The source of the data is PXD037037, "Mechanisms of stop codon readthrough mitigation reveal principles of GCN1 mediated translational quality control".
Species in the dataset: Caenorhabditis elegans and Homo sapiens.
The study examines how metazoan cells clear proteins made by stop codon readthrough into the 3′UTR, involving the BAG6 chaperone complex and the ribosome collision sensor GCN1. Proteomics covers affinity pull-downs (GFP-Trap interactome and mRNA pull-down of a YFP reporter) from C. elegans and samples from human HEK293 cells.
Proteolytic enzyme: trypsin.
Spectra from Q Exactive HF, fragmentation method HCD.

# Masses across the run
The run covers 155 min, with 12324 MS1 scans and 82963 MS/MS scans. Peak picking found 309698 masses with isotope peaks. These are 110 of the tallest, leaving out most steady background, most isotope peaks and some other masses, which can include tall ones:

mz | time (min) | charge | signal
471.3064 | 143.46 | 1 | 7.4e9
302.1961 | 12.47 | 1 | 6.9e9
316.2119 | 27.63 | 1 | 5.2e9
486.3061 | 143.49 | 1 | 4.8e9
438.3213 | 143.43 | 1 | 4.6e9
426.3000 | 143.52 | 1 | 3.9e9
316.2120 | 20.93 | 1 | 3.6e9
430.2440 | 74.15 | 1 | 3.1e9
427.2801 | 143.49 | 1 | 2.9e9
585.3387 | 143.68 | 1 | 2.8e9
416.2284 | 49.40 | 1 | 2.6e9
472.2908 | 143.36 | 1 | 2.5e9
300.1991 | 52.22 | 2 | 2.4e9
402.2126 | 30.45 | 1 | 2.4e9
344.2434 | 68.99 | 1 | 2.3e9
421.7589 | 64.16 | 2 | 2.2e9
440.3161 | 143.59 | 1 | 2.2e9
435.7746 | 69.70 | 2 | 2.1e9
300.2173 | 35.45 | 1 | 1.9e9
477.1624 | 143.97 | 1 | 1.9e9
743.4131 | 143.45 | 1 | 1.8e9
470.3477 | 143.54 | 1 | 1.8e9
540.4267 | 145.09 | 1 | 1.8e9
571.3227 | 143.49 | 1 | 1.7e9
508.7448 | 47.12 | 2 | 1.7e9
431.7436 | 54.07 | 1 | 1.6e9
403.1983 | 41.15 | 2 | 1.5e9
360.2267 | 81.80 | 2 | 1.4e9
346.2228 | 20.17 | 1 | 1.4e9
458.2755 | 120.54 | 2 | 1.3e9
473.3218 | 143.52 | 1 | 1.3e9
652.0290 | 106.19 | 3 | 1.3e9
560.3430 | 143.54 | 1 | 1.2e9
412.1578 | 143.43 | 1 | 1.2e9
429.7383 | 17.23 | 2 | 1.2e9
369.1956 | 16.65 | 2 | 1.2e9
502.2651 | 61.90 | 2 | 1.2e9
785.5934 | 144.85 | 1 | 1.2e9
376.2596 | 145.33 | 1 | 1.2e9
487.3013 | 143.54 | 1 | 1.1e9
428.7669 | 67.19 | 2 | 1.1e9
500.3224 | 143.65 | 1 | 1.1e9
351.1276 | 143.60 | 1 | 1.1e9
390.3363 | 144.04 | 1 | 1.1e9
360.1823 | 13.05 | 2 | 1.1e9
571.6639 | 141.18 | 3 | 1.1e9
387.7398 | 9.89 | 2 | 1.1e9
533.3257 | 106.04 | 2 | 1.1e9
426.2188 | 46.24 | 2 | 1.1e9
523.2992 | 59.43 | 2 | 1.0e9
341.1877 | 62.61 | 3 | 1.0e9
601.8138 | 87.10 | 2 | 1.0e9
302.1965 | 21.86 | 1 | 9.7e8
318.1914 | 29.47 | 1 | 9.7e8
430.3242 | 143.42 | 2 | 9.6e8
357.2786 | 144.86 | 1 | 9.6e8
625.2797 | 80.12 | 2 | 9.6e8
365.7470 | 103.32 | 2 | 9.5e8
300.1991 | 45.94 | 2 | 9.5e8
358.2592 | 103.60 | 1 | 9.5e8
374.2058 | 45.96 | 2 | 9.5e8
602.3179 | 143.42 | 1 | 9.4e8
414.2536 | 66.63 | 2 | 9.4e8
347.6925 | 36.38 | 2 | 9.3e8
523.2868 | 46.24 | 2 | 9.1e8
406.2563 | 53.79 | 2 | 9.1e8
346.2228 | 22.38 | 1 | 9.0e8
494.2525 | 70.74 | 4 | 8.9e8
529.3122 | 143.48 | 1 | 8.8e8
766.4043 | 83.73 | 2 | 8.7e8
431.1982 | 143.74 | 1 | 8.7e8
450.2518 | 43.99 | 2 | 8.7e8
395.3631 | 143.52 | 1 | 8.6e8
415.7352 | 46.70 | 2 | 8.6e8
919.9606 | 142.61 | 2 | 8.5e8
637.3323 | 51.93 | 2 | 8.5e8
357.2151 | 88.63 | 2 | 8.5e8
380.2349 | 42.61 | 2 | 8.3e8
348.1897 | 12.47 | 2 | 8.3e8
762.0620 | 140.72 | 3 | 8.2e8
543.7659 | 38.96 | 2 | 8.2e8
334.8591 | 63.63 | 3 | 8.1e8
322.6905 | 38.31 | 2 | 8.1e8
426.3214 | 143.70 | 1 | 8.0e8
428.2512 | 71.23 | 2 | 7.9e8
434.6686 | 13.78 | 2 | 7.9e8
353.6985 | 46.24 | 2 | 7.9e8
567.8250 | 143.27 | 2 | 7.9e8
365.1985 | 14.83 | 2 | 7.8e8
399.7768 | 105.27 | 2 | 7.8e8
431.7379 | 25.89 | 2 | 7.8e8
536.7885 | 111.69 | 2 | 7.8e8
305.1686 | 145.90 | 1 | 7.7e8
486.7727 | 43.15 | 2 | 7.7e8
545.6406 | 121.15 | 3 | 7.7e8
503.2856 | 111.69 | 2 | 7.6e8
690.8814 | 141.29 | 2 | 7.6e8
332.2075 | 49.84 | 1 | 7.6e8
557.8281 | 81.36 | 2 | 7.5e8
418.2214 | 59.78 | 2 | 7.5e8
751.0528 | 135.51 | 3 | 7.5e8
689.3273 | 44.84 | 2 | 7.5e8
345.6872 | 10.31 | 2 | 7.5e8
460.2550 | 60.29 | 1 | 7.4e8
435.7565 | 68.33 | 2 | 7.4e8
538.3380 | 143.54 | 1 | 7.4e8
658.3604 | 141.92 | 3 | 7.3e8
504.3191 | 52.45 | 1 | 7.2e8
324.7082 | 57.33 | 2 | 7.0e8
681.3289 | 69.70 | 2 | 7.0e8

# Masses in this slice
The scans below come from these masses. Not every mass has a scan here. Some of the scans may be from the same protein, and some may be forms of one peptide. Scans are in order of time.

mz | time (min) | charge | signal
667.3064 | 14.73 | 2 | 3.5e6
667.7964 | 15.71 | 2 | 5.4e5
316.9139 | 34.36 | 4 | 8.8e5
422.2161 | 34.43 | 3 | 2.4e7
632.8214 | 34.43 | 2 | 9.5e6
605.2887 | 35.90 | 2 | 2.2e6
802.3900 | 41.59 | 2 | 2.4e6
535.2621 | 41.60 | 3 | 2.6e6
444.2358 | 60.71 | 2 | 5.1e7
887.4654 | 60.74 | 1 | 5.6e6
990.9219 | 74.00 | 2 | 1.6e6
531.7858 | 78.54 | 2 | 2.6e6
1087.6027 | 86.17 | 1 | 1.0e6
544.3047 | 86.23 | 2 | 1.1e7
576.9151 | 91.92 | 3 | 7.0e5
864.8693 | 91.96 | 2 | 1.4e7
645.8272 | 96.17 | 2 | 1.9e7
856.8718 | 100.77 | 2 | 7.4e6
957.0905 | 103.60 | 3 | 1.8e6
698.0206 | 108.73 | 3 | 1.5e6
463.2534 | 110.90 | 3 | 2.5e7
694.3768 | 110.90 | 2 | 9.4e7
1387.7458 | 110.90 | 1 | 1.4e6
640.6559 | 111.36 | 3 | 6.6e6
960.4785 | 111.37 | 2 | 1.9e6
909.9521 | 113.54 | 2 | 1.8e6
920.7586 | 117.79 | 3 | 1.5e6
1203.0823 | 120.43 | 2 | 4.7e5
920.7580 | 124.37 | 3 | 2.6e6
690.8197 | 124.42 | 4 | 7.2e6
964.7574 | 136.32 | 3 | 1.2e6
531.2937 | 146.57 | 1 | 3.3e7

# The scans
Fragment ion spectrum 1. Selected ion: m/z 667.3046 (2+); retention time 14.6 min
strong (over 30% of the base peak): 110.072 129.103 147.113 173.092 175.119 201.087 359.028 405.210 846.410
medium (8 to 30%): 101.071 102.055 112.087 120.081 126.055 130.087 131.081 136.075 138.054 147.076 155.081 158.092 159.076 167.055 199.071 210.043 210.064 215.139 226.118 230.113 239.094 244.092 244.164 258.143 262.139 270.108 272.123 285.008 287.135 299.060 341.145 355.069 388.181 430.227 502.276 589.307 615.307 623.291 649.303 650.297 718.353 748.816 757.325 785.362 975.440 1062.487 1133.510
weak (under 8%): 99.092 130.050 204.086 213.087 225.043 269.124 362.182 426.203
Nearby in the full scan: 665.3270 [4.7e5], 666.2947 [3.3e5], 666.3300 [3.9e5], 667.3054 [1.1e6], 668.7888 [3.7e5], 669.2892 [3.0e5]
Annotation: 101.07 immonium Q | 102.06 immonium E | 112.09 immonium R-NH3 | 158.09 y1-NH3 | 173.09 a2 | 175.12 y1 | 201.09 b2 | 272.12 b3 | 341.15 b4-H2O | 502.28 y5 | 589.31 y6 | 718.35 y7 | 846.41 y8 | 975.44 y9 | 1062.49 y10 | 1133.51 y11
Interpretation: AEASEQESNGGVR (secure)
From: dolichyl-P-Man:Man5GlcNAc2-PP-dolichol alpha-1,3-mannosyltransferase (algn-3, E5QCI3)

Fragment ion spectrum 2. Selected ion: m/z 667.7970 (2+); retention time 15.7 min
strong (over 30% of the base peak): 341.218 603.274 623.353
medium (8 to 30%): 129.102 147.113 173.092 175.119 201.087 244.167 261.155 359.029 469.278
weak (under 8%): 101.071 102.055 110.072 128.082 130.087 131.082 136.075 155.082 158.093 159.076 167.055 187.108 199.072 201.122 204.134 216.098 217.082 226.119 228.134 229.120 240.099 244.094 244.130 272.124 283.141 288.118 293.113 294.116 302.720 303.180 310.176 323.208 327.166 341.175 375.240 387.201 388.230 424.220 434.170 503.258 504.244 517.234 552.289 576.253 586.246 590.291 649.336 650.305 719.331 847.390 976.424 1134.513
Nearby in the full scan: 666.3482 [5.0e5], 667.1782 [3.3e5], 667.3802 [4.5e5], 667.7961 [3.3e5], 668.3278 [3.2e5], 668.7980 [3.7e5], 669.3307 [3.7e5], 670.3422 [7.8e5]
Relative to scan 1, this peptide measures about 0.98 Da heavier. Recurring here: scan 1's b2, b3 and y1. Moved by the same mass: that scan's y5 to 503.26, y6 to 590.29, y7 to 719.33, y8 to 847.39.
Annotation: 101.07 immonium Q | 102.06 immonium E | 158.09 y1-NH3 | 173.09 a2 | 175.12 y1 | 201.09 b2 | 244.13 a3 | 272.12 b3 | 388.23 y4 | 503.26 y5 | 590.29 y6 | 719.33 y7 | 847.39 y8
Interpretation: AEASEQESN(+0.98)GGVR (secure)
From: dolichyl-P-Man:Man5GlcNAc2-PP-dolichol alpha-1,3-mannosyltransferase (algn-3, E5QCI3)

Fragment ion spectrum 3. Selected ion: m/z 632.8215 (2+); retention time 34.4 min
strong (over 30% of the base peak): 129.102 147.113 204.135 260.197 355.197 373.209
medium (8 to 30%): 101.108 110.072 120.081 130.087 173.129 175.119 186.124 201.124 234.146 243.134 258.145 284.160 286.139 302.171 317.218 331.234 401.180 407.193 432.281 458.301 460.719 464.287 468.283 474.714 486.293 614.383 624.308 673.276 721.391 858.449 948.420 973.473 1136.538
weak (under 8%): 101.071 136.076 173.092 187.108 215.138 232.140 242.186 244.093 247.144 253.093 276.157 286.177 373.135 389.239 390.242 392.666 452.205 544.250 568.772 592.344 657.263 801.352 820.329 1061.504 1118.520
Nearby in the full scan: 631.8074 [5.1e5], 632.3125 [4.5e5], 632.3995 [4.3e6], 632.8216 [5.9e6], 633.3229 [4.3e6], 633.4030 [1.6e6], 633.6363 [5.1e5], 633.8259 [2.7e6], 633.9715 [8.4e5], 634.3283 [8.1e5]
Annotation: 101.07 immonium Q | 101.11 a1 | 110.07 immonium H | 120.08 immonium F | 129.10 y1-H2O | 130.09 y1-NH3 | 136.08 immonium Y | 147.11 y1 | 186.12 y2-H2O | 187.11 y2-NH3 | 204.14 y2 | 317.22 y3 | 392.67 b6-NH3(2+) | 401.18 b6(2+) | 407.19 b3 | 464.29 y4 | 474.71 b7(2+) | 544.25 b4 | 568.77 y9(2+) | 592.34 y5 | 624.31 precursor-NH3(2+) | 721.39 y6 | 801.35 b6 | 858.45 y7 | 948.42 b7 | 973.47 y8 | 1061.50 b8 | 1118.52 b9 | 1136.54 y9
Interpretation: KYDHEQFLGK (secure)
From: Reticulocalbin-3 (calu-1, G5EBH7)

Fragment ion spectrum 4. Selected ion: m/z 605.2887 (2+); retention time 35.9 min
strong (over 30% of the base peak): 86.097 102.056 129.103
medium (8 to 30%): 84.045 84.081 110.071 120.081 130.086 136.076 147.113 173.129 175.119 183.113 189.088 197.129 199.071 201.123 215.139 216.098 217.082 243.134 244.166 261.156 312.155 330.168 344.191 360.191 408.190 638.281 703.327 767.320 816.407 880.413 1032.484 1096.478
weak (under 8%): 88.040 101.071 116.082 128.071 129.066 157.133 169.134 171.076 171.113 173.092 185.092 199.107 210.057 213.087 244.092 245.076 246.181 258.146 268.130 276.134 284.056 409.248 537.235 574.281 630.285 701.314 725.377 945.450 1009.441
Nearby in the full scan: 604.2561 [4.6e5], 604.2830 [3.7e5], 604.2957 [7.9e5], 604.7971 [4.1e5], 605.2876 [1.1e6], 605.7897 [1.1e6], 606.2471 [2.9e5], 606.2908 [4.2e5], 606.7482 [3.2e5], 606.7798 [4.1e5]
Annotation: 84.05 immonium E-H2O | 84.08 immonium K-NH3 | 86.10 immonium L/I | 102.06 immonium E | 129.10 y1-H2O | 130.09 y1-NH3 | 147.11 y1 | 173.13 a2 | 183.11 b2-H2O | 189.09 int. SE-CO | 199.07 int. SE-H2O | 201.12 b2 | 215.14 int. EL-CO | 217.08 int. SE | 243.13 int. EL | 261.16 y2 | 312.16 b3-H2O | 330.17 b3 | 344.19 y3-CH4SO | 408.19 y3 | 537.24 y4 | 574.28 y5-CH4SO | 638.28 y5 | 703.33 y6-CH4SO | 767.32 y6 | 816.41 y7-CH4SO | 880.41 y7 | 945.45 y8-CH4SO | 1009.44 y8 | 1032.48 y9-CH4SO | 1096.48 y9
Interpretation: ISELETEM(+15.99)NK (secure)
From: Kinesin-like protein klp-19 (klp-19, O45935)

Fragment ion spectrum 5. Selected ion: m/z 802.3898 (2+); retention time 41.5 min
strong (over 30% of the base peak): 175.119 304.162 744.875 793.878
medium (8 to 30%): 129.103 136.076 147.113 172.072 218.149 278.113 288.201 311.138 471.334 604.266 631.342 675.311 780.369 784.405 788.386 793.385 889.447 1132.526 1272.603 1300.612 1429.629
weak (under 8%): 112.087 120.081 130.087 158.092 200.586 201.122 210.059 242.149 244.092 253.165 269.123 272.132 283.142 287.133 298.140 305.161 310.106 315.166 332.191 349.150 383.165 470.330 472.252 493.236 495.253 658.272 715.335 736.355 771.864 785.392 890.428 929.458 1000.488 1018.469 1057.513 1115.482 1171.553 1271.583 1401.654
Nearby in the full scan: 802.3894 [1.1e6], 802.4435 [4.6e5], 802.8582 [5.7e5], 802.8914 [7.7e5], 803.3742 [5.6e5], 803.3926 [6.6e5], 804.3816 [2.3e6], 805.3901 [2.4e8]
Annotation: 112.09 immonium R-NH3 | 158.09 y1-NH3 | 172.07 int. GN | 175.12 y1 | 201.12 int. SL | 242.15 int. IAG | 244.09 int. NE | 287.13 y2-NH3 | 298.14 b3-H2O | 304.16 y2 | 472.25 b4 | 604.27 y5 | 658.27 y6-NH3 | 675.31 y6 | 715.34 b6 | 736.36 y13-NH3(2+) | 744.88 y13(2+) | 788.39 y7 | 793.39 precursor-H2O(2+) | 793.88 precursor-NH3(2+) | 889.45 y8 | 929.46 b8 | 1000.49 b9 | 1018.47 y9 | 1057.51 b10 | 1115.48 y10-NH3 | 1132.53 y10 | 1171.55 b11 | 1271.58 y11-NH3 | 1300.61 b12 | 1401.65 a13 | 1429.63 b13
Interpretation: DSLRNETIAGNEER (secure)
From: Kinesin-like protein klp-19 (klp-19, O45935)

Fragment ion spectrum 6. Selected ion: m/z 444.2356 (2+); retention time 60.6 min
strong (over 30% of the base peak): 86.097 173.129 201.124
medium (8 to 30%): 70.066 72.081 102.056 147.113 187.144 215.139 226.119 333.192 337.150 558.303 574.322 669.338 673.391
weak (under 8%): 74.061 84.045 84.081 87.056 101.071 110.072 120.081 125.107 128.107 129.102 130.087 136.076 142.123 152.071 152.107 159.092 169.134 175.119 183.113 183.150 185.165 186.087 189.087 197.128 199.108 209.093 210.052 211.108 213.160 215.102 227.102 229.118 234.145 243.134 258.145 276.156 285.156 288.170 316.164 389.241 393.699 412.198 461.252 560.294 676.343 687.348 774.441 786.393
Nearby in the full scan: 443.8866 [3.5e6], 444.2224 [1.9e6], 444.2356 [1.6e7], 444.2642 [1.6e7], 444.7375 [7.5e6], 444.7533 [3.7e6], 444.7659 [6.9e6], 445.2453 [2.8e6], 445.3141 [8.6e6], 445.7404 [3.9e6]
Annotation: 70.07 immonium P | 84.05 immonium E-H2O | 84.08 immonium K-NH3 | 86.10 immonium L/I | 101.07 immonium Q | 102.06 immonium E | 129.10 y1-H2O | 130.09 y1-NH3 | 147.11 y1 | 159.09 immonium W | 173.13 a2 | 183.11 b2-H2O | 199.11 int. EP-CO | 201.12 b2 | 209.09 int. EP-H2O | 215.14 int. LE-CO | 226.12 int. PQ | 227.10 int. EP | 243.13 int. LE | 316.16 y2-NH3 | 333.19 y2 | 412.20 int. PQW | 461.25 y3 | 558.30 y4 | 669.34 y5-H2O | 687.35 y5
Interpretation: SLEPQWK (secure)
From: Protein disulfide-isomerase A6 homolog (pdi-6, Q11067)

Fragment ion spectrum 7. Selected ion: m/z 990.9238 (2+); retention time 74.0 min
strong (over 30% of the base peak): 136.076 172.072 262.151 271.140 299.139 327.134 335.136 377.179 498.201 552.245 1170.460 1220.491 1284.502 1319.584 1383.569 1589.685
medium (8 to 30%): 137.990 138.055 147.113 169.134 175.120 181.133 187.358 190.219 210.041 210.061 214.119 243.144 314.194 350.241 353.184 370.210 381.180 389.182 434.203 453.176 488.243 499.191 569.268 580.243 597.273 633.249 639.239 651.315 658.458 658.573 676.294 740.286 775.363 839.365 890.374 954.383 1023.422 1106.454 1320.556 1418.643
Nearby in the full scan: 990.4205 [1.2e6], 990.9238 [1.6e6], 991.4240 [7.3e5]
Annotation: 136.08 immonium Y | 172.07 int. GN | 175.12 y1 | 214.12 int. NV | 262.15 y2 | 271.14 int. GNV | 299.14 a2 | 327.13 b2 | 335.14 int. YGN | 370.21 int. GNVV | 377.18 y3 | 434.20 int. YGNV | 498.20 b4 | 569.27 a5 | 580.24 b5-NH3 | 597.27 b5 | 639.24 y5 | 676.29 y6-CH4SO | 740.29 y6 | 775.36 y7-CH4SO | 839.37 y7 | 954.38 y8 | 1106.45 y10-CH4SO | 1170.46 y10 | 1284.50 y11 | 1383.57 y12 | 1418.64 y13-CH4SO
Interpretation: YYGNVVNSEDVTM(+15.99)DDSR picked at isotope +1 (secure)
From: Kinesin-like protein klp-19 (klp-19, O45935)

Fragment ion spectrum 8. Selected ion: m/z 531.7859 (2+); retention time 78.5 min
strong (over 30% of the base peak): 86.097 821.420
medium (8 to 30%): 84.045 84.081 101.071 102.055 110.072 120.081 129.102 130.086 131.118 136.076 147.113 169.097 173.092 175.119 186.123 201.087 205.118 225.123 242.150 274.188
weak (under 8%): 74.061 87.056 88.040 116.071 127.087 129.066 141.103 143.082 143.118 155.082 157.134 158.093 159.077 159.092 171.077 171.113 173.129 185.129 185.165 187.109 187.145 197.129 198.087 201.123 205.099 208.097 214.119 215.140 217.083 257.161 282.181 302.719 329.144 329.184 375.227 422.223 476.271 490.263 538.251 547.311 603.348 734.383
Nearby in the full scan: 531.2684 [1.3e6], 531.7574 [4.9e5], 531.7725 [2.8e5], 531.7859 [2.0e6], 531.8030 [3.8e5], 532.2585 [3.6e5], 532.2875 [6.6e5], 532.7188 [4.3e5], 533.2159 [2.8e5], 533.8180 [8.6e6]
Annotation: 74.06 immonium T | 84.05 immonium Q-NH3 | 86.10 immonium L/I | 88.04 immonium D | 101.07 immonium Q | 158.09 y1-NH3 | 175.12 y1 | 225.12 b2-NH3 | 242.15 b2 | 257.16 y2-NH3 | 274.19 y2 | 329.18 b3 | 490.26 y4 | 603.35 y5 | 734.38 y6 | 821.42 y7
Interpretation: LQSMLTDVR (secure)
From: Kinesin-like protein klp-19 (klp-19, O45935)

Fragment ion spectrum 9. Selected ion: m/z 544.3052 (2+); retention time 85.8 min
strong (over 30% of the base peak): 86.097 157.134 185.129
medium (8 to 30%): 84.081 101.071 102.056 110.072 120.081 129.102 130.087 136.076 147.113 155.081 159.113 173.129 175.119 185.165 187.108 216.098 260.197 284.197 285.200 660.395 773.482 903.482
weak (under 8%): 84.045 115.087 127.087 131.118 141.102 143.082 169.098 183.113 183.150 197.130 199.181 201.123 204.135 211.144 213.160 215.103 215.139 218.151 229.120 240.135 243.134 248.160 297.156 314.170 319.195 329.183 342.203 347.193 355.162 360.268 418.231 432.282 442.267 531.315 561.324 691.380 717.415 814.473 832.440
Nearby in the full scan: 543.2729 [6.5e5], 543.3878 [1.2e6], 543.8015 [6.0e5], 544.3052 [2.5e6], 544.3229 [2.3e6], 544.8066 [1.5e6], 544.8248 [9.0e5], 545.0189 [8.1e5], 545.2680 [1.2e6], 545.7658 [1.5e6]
Annotation: 84.05 immonium E-H2O | 84.08 immonium K-NH3 | 86.10 immonium L/I | 102.06 immonium E | 129.10 y1-H2O | 130.09 y1-NH3 | 147.11 y1 | 157.13 a2 | 159.11 int. SV-CO | 169.10 int. SV-H2O | 185.13 b2 | 185.17 int. VL-CO | 187.11 int. SV | 201.12 y2-NH3 | 213.16 int. VL | 218.15 y2 | 284.20 int. VLA | 314.17 int. LAE | 329.18 y3-H2O | 347.19 y3 | 418.23 y4 | 531.32 y5 | 717.42 y7 | 832.44 y8 | 903.48 y9
Interpretation: AIADSVLAEAK (secure)
From: Protein disulfide-isomerase A6 homolog (pdi-6, Q11067)

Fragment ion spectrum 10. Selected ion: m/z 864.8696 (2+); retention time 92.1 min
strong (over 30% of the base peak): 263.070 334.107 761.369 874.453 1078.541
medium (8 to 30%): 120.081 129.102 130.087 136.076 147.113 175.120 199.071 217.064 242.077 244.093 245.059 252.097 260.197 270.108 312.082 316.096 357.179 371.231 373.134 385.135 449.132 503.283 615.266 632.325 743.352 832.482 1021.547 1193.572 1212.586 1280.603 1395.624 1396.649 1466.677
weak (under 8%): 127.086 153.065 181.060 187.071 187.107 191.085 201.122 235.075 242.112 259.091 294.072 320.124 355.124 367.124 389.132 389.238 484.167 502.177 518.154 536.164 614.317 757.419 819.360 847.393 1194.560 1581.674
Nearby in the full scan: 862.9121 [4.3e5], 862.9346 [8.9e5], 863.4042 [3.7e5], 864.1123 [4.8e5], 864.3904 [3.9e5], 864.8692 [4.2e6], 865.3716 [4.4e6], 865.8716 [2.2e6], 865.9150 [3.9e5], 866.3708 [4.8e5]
Annotation: 120.08 immonium F | 129.10 y1-H2O | 130.09 y1-NH3 | 147.11 y1 | 187.07 int. DA | 199.07 b2-CH4SO | 235.08 a2 | 244.09 int. EN | 245.06 b2-H2O | 259.09 int. EE | 260.20 y2 | 263.07 b2 | 270.11 b3-CH4SO | 316.10 b3-H2O | 320.12 int. DGF | 334.11 b3 | 355.12 int. EEN-H2O | 357.18 int. NEL | 371.23 y3-H2O | 373.13 int. EEN | 385.14 b4-CH4SO | 389.13 int. DADS | 389.24 y3 | 449.13 b4 | 502.18 int. EENE | 503.28 y4 | 518.15 b5-H2O | 536.16 b5 | 614.32 y5-H2O | 632.33 y5 | 743.35 y6-H2O | 761.37 y6 | 874.45 y7 | 1078.54 y9 | 1193.57 y10 | 1280.60 y11 | 1395.62 y12 | 1466.68 y13
Interpretation: M(+15.99)DADSDGFIEENELK (secure)
From: Reticulocalbin-3 (calu-1, G5EBH7)

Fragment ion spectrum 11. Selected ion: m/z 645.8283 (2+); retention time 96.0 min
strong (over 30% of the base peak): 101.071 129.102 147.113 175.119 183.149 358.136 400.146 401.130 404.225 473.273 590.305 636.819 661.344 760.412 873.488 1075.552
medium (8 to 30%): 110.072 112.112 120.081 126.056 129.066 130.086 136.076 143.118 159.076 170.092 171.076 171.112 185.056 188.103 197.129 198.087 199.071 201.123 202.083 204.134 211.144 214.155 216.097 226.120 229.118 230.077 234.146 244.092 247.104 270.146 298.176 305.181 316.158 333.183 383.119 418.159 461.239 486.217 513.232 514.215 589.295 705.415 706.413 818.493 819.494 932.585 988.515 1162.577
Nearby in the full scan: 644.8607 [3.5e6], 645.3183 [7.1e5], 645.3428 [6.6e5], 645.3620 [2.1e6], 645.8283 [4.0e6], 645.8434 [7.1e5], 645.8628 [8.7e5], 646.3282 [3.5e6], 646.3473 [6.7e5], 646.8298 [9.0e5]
Annotation: 101.07 a1 | 143.12 int. VA-CO | 159.08 int. AS | 171.11 int. VA | 175.12 y1 | 188.10 a2 | 198.09 b2-H2O | 199.07 b2-NH3 | 201.12 int. DI-CO | 216.10 b2 | 229.12 int. DI | 316.16 y3-NH3 | 333.18 y3 | 400.15 b4-H2O | 401.13 b4-NH3 | 404.23 y4 | 418.16 b4 | 513.23 b5-H2O | 514.22 b5-NH3 | 590.31 y5 | 636.82 precursor-H2O(2+) | 661.34 y6 | 760.41 y7 | 873.49 y8 | 988.52 y9 | 1075.55 y10 | 1162.58 y11
Interpretation: QSSDIVAWASAR (secure)
From: Protein disulfide-isomerase A6 homolog (pdi-6, Q11067)

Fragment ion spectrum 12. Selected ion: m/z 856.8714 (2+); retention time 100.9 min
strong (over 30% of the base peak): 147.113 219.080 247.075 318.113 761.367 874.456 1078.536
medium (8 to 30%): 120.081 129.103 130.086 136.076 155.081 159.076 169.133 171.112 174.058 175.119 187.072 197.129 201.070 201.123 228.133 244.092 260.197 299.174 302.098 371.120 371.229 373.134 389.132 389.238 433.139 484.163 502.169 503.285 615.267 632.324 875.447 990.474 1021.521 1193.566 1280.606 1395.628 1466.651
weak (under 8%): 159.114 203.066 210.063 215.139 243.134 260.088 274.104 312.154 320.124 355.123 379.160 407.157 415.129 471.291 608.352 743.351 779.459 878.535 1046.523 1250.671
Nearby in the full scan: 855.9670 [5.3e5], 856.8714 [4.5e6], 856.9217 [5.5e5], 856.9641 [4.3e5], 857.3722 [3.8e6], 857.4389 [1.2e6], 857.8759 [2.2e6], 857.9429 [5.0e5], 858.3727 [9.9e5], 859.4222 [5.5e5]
Against scan 10, this peptide measures about 16.00 Da lighter. The peaks in common include that scan's y5, y6, y7, y9, y10, y11, y12 and y13. Moved by the same mass: that scan's b2 to 247.08, b3 to 318.11, b4 to 433.14.
Annotation: 120.08 immonium F | 129.10 y1-H2O | 130.09 y1-NH3 | 147.11 y1 | 159.08 int. DA-CO | 187.07 int. DA | 203.07 int. DS | 215.14 int. IE-CO | 219.08 a2 | 243.13 int. IE | 244.09 int. EN | 247.08 b2 | 260.09 int. SDG | 260.20 y2 | 274.10 int. ADS | 302.10 int. DAD | 318.11 b3 | 320.12 int. DGF | 355.12 int. EEN-H2O | 371.23 y3-H2O | 373.13 int. EEN | 389.13 int. DADS | 389.24 y3 | 407.16 int. SDGF | 415.13 b4-H2O | 433.14 b4 | 503.29 y4 | 632.32 y5 | 743.35 y6-H2O | 761.37 y6 | 874.46 y7 | 1021.52 y8 | 1078.54 y9 | 1193.57 y10 | 1280.61 y11 | 1395.63 y12 | 1466.65 y13
Interpretation: MDADSDGFIEENELK (secure)
From: Reticulocalbin-3 (calu-1, G5EBH7)

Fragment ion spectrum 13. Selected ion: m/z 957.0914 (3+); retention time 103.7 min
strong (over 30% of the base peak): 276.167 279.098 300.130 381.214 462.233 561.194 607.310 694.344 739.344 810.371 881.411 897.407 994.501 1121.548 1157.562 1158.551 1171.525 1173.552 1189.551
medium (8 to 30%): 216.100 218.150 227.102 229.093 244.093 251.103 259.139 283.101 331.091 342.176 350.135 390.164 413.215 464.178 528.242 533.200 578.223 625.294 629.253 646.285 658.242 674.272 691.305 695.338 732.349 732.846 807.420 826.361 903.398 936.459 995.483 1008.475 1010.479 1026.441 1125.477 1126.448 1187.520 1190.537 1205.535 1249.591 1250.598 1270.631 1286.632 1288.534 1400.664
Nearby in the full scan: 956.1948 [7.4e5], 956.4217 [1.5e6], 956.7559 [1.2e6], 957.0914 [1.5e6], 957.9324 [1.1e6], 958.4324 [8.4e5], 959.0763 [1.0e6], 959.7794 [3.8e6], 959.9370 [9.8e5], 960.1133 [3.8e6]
Annotation: 218.15 y2 | 381.21 y3 | 607.31 y5 | 625.29 y12(2+) | 694.34 y6 | 807.42 y7 | 936.46 y8 | 1121.55 y10 | 1125.48 b8 | 1249.59 y12 | 1250.60 y12 iso1 | 1288.53 b9
Interpretation: WEDYREM(+15.99)VYGSADGAGQELSPEYAK picked at isotope +2 (favoured) or W(+15.99)EDYREMVYGSADGAGQELSPEYAK picked at isotope +2 (outside chance)
The peaks do not settle the modification site.
From: Reticulocalbin-3 (calu-1, G5EBH7)

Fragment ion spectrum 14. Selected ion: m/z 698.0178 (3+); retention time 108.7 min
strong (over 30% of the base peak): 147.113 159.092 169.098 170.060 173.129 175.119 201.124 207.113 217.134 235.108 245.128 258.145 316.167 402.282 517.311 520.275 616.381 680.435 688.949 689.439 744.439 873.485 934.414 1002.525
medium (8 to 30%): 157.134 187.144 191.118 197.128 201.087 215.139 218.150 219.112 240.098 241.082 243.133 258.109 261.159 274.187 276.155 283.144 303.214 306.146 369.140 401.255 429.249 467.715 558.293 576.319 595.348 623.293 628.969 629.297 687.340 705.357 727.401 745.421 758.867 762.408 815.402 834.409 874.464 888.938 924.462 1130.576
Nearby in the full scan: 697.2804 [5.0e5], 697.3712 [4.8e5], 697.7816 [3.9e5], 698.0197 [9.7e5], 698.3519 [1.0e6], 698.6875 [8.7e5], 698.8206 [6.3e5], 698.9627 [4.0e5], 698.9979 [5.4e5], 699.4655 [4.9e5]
Annotation: 147.11 y1 | 217.13 a2 | 245.13 b2 | 303.21 y2 | 316.17 b3 | 402.28 y3 | 429.25 int. PAFL | 517.31 y4 | 558.29 int. PAFLE | 576.32 b5 | 616.38 y5 | 687.34 b6-H2O | 705.36 b6 | 727.40 y6-NH3 | 744.44 y6 | 758.87 y12(2+) | 815.40 y13(2+) | 834.41 b7 | 873.49 y7 | 888.94 y14(2+) | 924.46 y15(2+) | 1002.53 y8 | 1130.58 y9
Interpretation: FPAFLEEQQEEQVDVRK (secure)
From: dolichyl-P-Man:Man5GlcNAc2-PP-dolichol alpha-1,3-mannosyltransferase (algn-3, E5QCI3)

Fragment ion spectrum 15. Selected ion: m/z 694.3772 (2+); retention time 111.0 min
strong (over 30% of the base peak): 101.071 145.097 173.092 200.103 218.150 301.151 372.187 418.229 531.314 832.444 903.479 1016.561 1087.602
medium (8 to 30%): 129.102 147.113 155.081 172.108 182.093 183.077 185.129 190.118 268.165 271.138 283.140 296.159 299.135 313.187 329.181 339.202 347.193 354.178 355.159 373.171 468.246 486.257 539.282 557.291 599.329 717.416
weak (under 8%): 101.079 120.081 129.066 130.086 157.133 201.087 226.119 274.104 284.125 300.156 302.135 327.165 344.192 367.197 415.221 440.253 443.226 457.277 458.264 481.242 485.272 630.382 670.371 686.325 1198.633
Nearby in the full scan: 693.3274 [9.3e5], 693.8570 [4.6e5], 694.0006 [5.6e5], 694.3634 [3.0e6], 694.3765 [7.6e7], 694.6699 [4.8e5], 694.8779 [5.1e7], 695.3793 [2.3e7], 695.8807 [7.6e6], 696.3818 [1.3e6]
Relative to scan 9, the neutral mass is about 300.14 Da heavier. Shared peaks include scan 9's y1, y2, y3, y4, y5, y7, y8 and y9. Moved by the same mass: scan 9's b2 to 485.27 (b5 here).
Annotation: 101.07 immonium Q | 129.10 y1-H2O | 130.09 y1-NH3 | 145.10 a2 | 147.11 y1 | 155.08 b2-H2O | 157.13 int. AI-CO | 172.11 int. AQ-CO | 173.09 b2 | 183.08 int. AE-H2O | 185.13 int. AI | 200.10 int. AQ | 201.09 int. AE | 218.15 y2 | 271.14 int. AQA | 274.10 int. ADS | 283.14 b3-H2O | 284.13 b3-NH3 | 300.16 int. IAD | 301.15 b3 | 302.14 int. DSV | 313.19 int. QAI | 329.18 y3-H2O | 344.19 a4 | 347.19 y3 | 354.18 b4-H2O | 355.16 b4-NH3 | 372.19 b4 | 373.17 int. ADSV | 415.22 int. DSVL | 418.23 y4 | 457.28 a5 | 468.25 b5-NH3 | 485.27 b5 | 531.31 y5 | 539.28 b6-NH3 | 599.33 y12-H2O(2+) | 630.38 y6 | 717.42 y7 | 832.44 y8 | 903.48 y9 | 1016.56 y10 | 1087.60 y11 | 1198.63 y12-NH3
Interpretation: TAQAIADSVLAEAK (secure)
From: Protein disulfide-isomerase A6 homolog (pdi-6, Q11067)

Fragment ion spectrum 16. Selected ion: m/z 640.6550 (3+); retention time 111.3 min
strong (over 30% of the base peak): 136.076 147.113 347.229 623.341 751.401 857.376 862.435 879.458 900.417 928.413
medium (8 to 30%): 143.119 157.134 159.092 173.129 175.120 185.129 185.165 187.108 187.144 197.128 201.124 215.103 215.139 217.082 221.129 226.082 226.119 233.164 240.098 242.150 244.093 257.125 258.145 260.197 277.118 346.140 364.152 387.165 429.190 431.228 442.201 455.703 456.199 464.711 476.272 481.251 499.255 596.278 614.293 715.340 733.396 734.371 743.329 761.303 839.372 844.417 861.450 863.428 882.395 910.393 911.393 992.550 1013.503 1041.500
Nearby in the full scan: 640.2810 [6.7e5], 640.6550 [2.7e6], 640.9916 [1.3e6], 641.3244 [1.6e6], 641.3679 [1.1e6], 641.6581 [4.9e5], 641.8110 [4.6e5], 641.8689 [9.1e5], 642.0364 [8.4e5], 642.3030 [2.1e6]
Annotation: 147.11 y1 | 157.13 int. AI-CO | 173.13 int. SL-CO | 185.13 int. AI | 187.11 int. VD-CO | 201.12 int. SL | 215.10 int. VD | 217.08 int. ES | 226.08 b2-H2O | 242.15 int. IQ | 244.09 b2 | 257.13 int. QQ | 260.20 y2 | 277.12 int. FE | 346.14 int. FES-H2O | 347.23 y3 | 364.15 int. FES | 429.19 b7(2+) | 431.23 y7-H2O(2+) | 455.70 b8-H2O(2+) | 456.20 b8-NH3(2+) | 464.71 b8(2+) | 476.27 y4 | 481.25 b4-H2O | 596.28 b5-H2O | 614.29 b5 | 623.34 y5 | 715.34 a6 | 733.40 y6-H2O | 734.37 y6-NH3 | 743.33 b6 | 751.40 y6 | 839.37 b7-H2O | 857.38 b7 | 861.45 y7-H2O | 862.44 y7-NH3 | 879.46 y7 | 900.42 a8 | 911.39 b8-NH3 | 928.41 b8 | 992.55 y8 | 1013.50 a9 | 1041.50 b9
Interpretation: ENRVDENAIQQFESLK (secure)
From: Kinesin-like protein klp-19 (klp-19, O45935)

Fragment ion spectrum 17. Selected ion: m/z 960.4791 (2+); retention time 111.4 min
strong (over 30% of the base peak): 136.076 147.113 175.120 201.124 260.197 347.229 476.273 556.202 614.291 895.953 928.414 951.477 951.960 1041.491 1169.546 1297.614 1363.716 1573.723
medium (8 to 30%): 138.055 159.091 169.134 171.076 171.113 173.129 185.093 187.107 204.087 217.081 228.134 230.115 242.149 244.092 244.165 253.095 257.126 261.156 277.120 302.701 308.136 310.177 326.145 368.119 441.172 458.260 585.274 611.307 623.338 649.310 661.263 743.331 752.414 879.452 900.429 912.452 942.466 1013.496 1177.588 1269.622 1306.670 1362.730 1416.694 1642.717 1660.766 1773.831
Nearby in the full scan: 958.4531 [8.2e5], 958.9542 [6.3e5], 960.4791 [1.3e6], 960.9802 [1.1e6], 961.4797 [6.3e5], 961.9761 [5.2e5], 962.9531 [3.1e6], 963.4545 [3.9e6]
Same neutral mass as scan 16, at another charge and at about the same time. Shared peaks include that scan's b8, b9, y1, y2, y3, y4, y5 and y7.
Annotation: 147.11 y1 | 173.13 int. SL-CO | 201.12 int. SL | 217.08 int. ES | 242.15 int. IQ | 244.09 b2 | 257.13 int. QQ | 260.20 y2 | 277.12 int. FE | 347.23 y3 | 458.26 y4-H2O | 476.27 y4 | 585.27 b10(2+) | 614.29 b5 | 623.34 y5 | 649.31 b11(2+) | 743.33 b6 | 879.45 y7 | 895.95 y15(2+) | 928.41 b8 | 951.48 precursor-H2O(2+) | 951.96 precursor-NH3(2+) | 1013.50 a9 | 1041.49 b9 | 1169.55 b10 | 1269.62 a11 | 1297.61 b11 | 1306.67 y11 | 1573.72 b13 | 1660.77 b14 | 1773.83 b15
Interpretation: ENRVDENAIQQFESLK (secure)
From: Kinesin-like protein klp-19 (klp-19, O45935)

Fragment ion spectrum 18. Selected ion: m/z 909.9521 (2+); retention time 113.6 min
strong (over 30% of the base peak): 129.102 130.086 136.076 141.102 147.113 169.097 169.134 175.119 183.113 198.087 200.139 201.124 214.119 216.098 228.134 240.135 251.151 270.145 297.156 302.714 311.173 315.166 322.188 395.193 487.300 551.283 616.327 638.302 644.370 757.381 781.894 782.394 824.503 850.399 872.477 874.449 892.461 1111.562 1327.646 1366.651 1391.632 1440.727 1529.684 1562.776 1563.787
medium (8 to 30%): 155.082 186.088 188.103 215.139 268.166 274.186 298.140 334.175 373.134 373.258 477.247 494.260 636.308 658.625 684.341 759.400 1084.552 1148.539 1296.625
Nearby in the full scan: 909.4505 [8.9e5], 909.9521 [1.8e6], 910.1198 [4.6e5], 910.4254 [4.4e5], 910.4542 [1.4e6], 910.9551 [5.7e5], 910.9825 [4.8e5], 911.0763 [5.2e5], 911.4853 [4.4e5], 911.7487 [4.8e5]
Annotation: 175.12 y1 | 188.10 a2 | 198.09 b2-H2O | 216.10 b2 | 274.19 y2 | 297.16 b3-H2O | 298.14 b3-NH3 | 315.17 b3 | 373.13 int. NEE | 373.26 y3 | 644.37 y6 | 759.40 y7 | 872.48 y8 | 1148.54 y10 | 1327.65 y12-CH4SO | 1391.63 y12 | 1440.73 y13-CH4SO
Interpretation: NTVLNEEM(+15.99)LDAAEVVR (secure)
From: Kinesin-like protein klp-19 (klp-19, O45935)

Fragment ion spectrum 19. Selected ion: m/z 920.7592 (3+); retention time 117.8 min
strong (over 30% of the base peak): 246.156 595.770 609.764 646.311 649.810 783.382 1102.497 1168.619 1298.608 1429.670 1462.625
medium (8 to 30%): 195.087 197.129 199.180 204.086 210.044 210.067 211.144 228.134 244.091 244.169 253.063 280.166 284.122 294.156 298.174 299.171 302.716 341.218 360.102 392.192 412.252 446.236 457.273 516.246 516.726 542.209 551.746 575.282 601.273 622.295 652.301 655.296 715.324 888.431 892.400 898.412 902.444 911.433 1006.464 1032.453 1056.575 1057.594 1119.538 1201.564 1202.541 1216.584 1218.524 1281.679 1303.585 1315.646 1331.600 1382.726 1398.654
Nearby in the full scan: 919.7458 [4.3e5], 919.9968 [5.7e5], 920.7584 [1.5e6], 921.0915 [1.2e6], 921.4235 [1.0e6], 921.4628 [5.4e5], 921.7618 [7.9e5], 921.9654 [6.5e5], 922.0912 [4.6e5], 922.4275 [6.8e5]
Annotation: 197.13 int. PV | 228.13 b2 | 246.16 y2 | 392.19 y7(2+) | 446.24 y4 | 516.25 int. PVGFD | 516.73 b8(2+) | 551.75 y10(2+) | 575.28 y5 | 601.27 y11(2+) | 609.76 b9(2+) | 646.31 y6 | 649.81 y12(2+) | 715.32 y13(2+) | 783.38 y7 | 898.41 y8 | 1032.45 b8 | 1102.50 y10 | 1201.56 y11 | 1218.52 b9 | 1298.61 y12 | 1331.60 b10 | 1398.65 b11-CH4SO | 1429.67 y13 | 1462.63 b11
Interpretation: LNQEEM(+15.99)RDWIMPVGFDHAEAEAR (secure)
From: Reticulocalbin-3 (calu-1, G5EBH7)

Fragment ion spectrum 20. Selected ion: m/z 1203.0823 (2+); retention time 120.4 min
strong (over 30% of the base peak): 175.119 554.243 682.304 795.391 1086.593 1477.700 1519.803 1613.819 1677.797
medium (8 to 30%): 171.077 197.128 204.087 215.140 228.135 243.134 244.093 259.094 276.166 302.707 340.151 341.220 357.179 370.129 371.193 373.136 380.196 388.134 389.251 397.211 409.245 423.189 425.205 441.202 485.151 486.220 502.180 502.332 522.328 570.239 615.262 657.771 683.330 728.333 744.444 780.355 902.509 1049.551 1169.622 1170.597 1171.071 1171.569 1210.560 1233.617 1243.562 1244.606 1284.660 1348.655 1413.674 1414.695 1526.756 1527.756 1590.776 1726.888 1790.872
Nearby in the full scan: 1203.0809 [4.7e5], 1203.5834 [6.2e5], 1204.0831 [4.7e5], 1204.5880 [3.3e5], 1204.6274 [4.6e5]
Annotation: 175.12 y1 | 228.14 b2 | 276.17 y2 | 340.15 b3-NH3 | 357.18 b3 | 373.14 int. NEE | 388.13 int. EEE | 389.25 y3 | 486.22 b4 | 502.18 int. NEEE | 502.33 y4 | 615.26 b5 | 728.33 b6 | 744.44 y6 | 902.51 y8 | 1086.59 y10 | 1169.62 y11-CH4SO | 1233.62 y11 | 1284.66 y12-CH4SO | 1348.66 y12 | 1477.70 y13 | 1590.78 y14 | 1613.82 y15-CH4SO | 1677.80 y15 | 1790.87 y16
Interpretation: LNEEEISLEDM(+15.99)PSSANQILTR (secure)
From: Putative syntaxin 6 (syx-6, P83528)

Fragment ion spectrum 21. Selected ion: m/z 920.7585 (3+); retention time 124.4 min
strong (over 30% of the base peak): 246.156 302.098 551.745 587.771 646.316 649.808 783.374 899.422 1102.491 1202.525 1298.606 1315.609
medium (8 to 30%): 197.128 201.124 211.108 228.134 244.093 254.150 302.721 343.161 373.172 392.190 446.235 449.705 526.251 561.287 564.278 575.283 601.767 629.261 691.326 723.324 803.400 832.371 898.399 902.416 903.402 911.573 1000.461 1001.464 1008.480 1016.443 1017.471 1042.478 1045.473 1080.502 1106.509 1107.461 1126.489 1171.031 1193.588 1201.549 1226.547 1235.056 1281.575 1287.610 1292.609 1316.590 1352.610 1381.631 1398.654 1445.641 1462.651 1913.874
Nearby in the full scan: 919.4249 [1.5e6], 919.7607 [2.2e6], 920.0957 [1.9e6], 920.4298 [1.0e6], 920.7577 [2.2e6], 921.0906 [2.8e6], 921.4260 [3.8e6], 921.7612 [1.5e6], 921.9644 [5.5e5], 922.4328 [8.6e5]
The same precursor as scan 19, but 7 min later. A modification may sit on another residue here, which would move the fragments between the two sites. Shared peaks include scan 19's y7, y7(2+), y8, y10, y10(2+), y11, y12 and y12(2+).
Annotation: 197.13 int. PV | 211.11 b2-NH3 | 228.13 b2 | 246.16 y2 | 254.15 int. PVG | 392.19 y7(2+) | 446.24 y4 | 449.71 y8(2+) | 551.75 y10(2+) | 575.28 y5 | 601.77 b9(2+) | 646.32 y6 | 649.81 y12(2+) | 691.33 y13-CH4SO(2+) | 723.32 y13(2+) | 783.37 y7 | 898.40 y8 | 899.42 precursor-CH4SO(3+) | 1008.48 y17(2+) | 1016.44 b8 | 1045.47 y9 | 1102.49 y10 | 1201.55 y11 | 1202.53 b9 | 1281.58 y12-NH3 | 1287.61 a10 | 1298.61 y12 | 1315.61 b10 | 1398.65 b11-CH4SO | 1445.64 y13 | 1462.65 b11 | 1913.87 b16-CH4SO
Interpretation: LNQEEMRDWIM(+15.99)PVGFDHAEAEAR (secure)
From: Reticulocalbin-3 (calu-1, G5EBH7)

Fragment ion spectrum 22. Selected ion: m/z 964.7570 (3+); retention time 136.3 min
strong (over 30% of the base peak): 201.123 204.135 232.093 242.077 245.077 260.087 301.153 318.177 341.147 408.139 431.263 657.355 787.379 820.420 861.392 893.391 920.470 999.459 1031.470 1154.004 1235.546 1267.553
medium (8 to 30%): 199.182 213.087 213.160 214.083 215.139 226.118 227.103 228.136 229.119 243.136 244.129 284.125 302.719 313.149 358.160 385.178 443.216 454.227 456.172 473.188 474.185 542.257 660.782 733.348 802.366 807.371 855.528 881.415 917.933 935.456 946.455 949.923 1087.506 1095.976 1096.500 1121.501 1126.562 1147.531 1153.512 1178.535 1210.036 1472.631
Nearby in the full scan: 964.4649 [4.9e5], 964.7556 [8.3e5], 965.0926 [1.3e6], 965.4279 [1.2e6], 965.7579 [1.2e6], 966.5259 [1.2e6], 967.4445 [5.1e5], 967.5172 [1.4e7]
Annotation: 201.12 int. DL-CO | 204.14 y2 | 213.09 int. PD | 215.14 int. EL-CO | 226.12 int. GSV-H2O | 227.10 int. PE | 228.14 int. LN | 229.12 int. DL | 232.09 a3 | 242.08 b3-H2O | 243.14 int. EL | 244.13 int. GSV | 245.08 int. DE | 260.09 b3 | 301.15 y3-NH3 | 318.18 y3 | 341.15 b4-H2O | 358.16 int. LDE | 408.14 int. DEY | 431.26 y4 | 443.22 int. VDLD | 454.23 int. PELN | 456.17 b5-H2O | 473.19 int. DLDE | 474.19 b5 | 657.36 y6 | 807.37 y13(2+) | 820.42 y7 | 861.39 y15-CH4SO(2+) | 893.39 y15(2+) | 917.93 y16-CH4SO(2+) | 935.46 y8 | 949.92 y16(2+) | 999.46 y17-CH4SO(2+) | 1031.47 y17(2+) | 1095.98 y18(2+) | 1121.50 y19-CH4SO(2+) | 1147.53 y10 | 1153.51 y19(2+) | 1154.00 y19(2+) iso1 | 1210.04 y20(2+) | 1267.55 y21(2+)
Interpretation: DGSVDLDEYIGDM(+15.99)YRPDDYPELNGK (secure)
From: Reticulocalbin-3 (calu-1, G5EBH7)

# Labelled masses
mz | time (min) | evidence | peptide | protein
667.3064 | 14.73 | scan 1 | AEASEQESNGGVR | algn-3
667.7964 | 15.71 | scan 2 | AEASEQESN(+0.98)GGVR | algn-3
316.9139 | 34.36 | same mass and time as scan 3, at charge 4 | KYDHEQFLGK | calu-1
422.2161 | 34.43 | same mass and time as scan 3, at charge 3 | KYDHEQFLGK | calu-1
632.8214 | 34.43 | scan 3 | KYDHEQFLGK | calu-1
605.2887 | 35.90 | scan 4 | ISELETEM(+15.99)NK | klp-19
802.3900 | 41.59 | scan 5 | DSLRNETIAGNEER | klp-19
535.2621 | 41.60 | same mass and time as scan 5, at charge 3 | DSLRNETIAGNEER | klp-19
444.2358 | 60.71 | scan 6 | SLEPQWK | pdi-6
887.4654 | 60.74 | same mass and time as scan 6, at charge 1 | SLEPQWK | pdi-6
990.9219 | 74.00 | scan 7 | YYGNVVNSEDVTM(+15.99)DDSR picked at isotope +1 | klp-19
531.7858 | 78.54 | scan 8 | LQSMLTDVR | klp-19
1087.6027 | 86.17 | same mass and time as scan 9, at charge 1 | AIADSVLAEAK | pdi-6
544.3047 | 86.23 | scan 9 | AIADSVLAEAK | pdi-6
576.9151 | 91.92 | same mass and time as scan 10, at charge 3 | M(+15.99)DADSDGFIEENELK | calu-1
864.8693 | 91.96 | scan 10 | M(+15.99)DADSDGFIEENELK | calu-1
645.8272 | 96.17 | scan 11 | QSSDIVAWASAR | pdi-6
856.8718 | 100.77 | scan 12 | MDADSDGFIEENELK | calu-1
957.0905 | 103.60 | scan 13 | WEDYREM(+15.99)VYGSADGAGQELSPEYAK picked at isotope +2 (site uncertain) | calu-1
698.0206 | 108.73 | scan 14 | FPAFLEEQQEEQVDVRK | algn-3
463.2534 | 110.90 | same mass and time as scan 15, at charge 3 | TAQAIADSVLAEAK | pdi-6
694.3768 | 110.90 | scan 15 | TAQAIADSVLAEAK | pdi-6
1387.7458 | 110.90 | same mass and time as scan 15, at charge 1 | TAQAIADSVLAEAK | pdi-6
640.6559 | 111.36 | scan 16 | ENRVDENAIQQFESLK | klp-19
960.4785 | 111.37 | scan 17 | ENRVDENAIQQFESLK | klp-19
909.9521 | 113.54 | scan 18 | NTVLNEEM(+15.99)LDAAEVVR | klp-19
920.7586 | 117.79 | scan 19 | LNQEEM(+15.99)RDWIMPVGFDHAEAEAR | calu-1
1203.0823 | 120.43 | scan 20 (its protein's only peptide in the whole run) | LNEEEISLEDM(+15.99)PSSANQILTR | syx-6 (rests on one peptide)
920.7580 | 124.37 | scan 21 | LNQEEMRDWIM(+15.99)PVGFDHAEAEAR | calu-1
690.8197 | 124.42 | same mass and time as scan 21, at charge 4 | LNQEEMRDWIM(+15.99)PVGFDHAEAEAR | calu-1
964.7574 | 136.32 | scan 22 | DGSVDLDEYIGDM(+15.99)YRPDDYPELNGK | calu-1
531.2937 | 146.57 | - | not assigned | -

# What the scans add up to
- Scans 1, 2 and 14: 2 peptides of dolichyl-P-Man:Man5GlcNAc2-PP-dolichol alpha-1,3-mannosyltransferase (algn-3, E5QCI3). These scans cover residues 449-465 and 616-628 of its 634 residues.
- Scans 3, 10, 12, 13, 19, 21 and 22: 5 peptides of Reticulocalbin-3 (calu-1, G5EBH7). These scans cover residues 38-47, 72-86, 120-144, 198-222 and 246-268 of its 314 residues.
- Scans 4, 5, 7, 8, 16, 17 and 18: 6 peptides of Kinesin-like protein klp-19 (klp-19, O45935). These scans cover residues 425-449, 536-545, 792-805, 901-916 and 959-975 of its 1083 residues.
- Scans 6, 9, 11 and 15: 4 peptides of Protein disulfide-isomerase A6 homolog (pdi-6, Q11067). These scans cover residues 118-131, 199-205 and 260-271 of its 440 residues.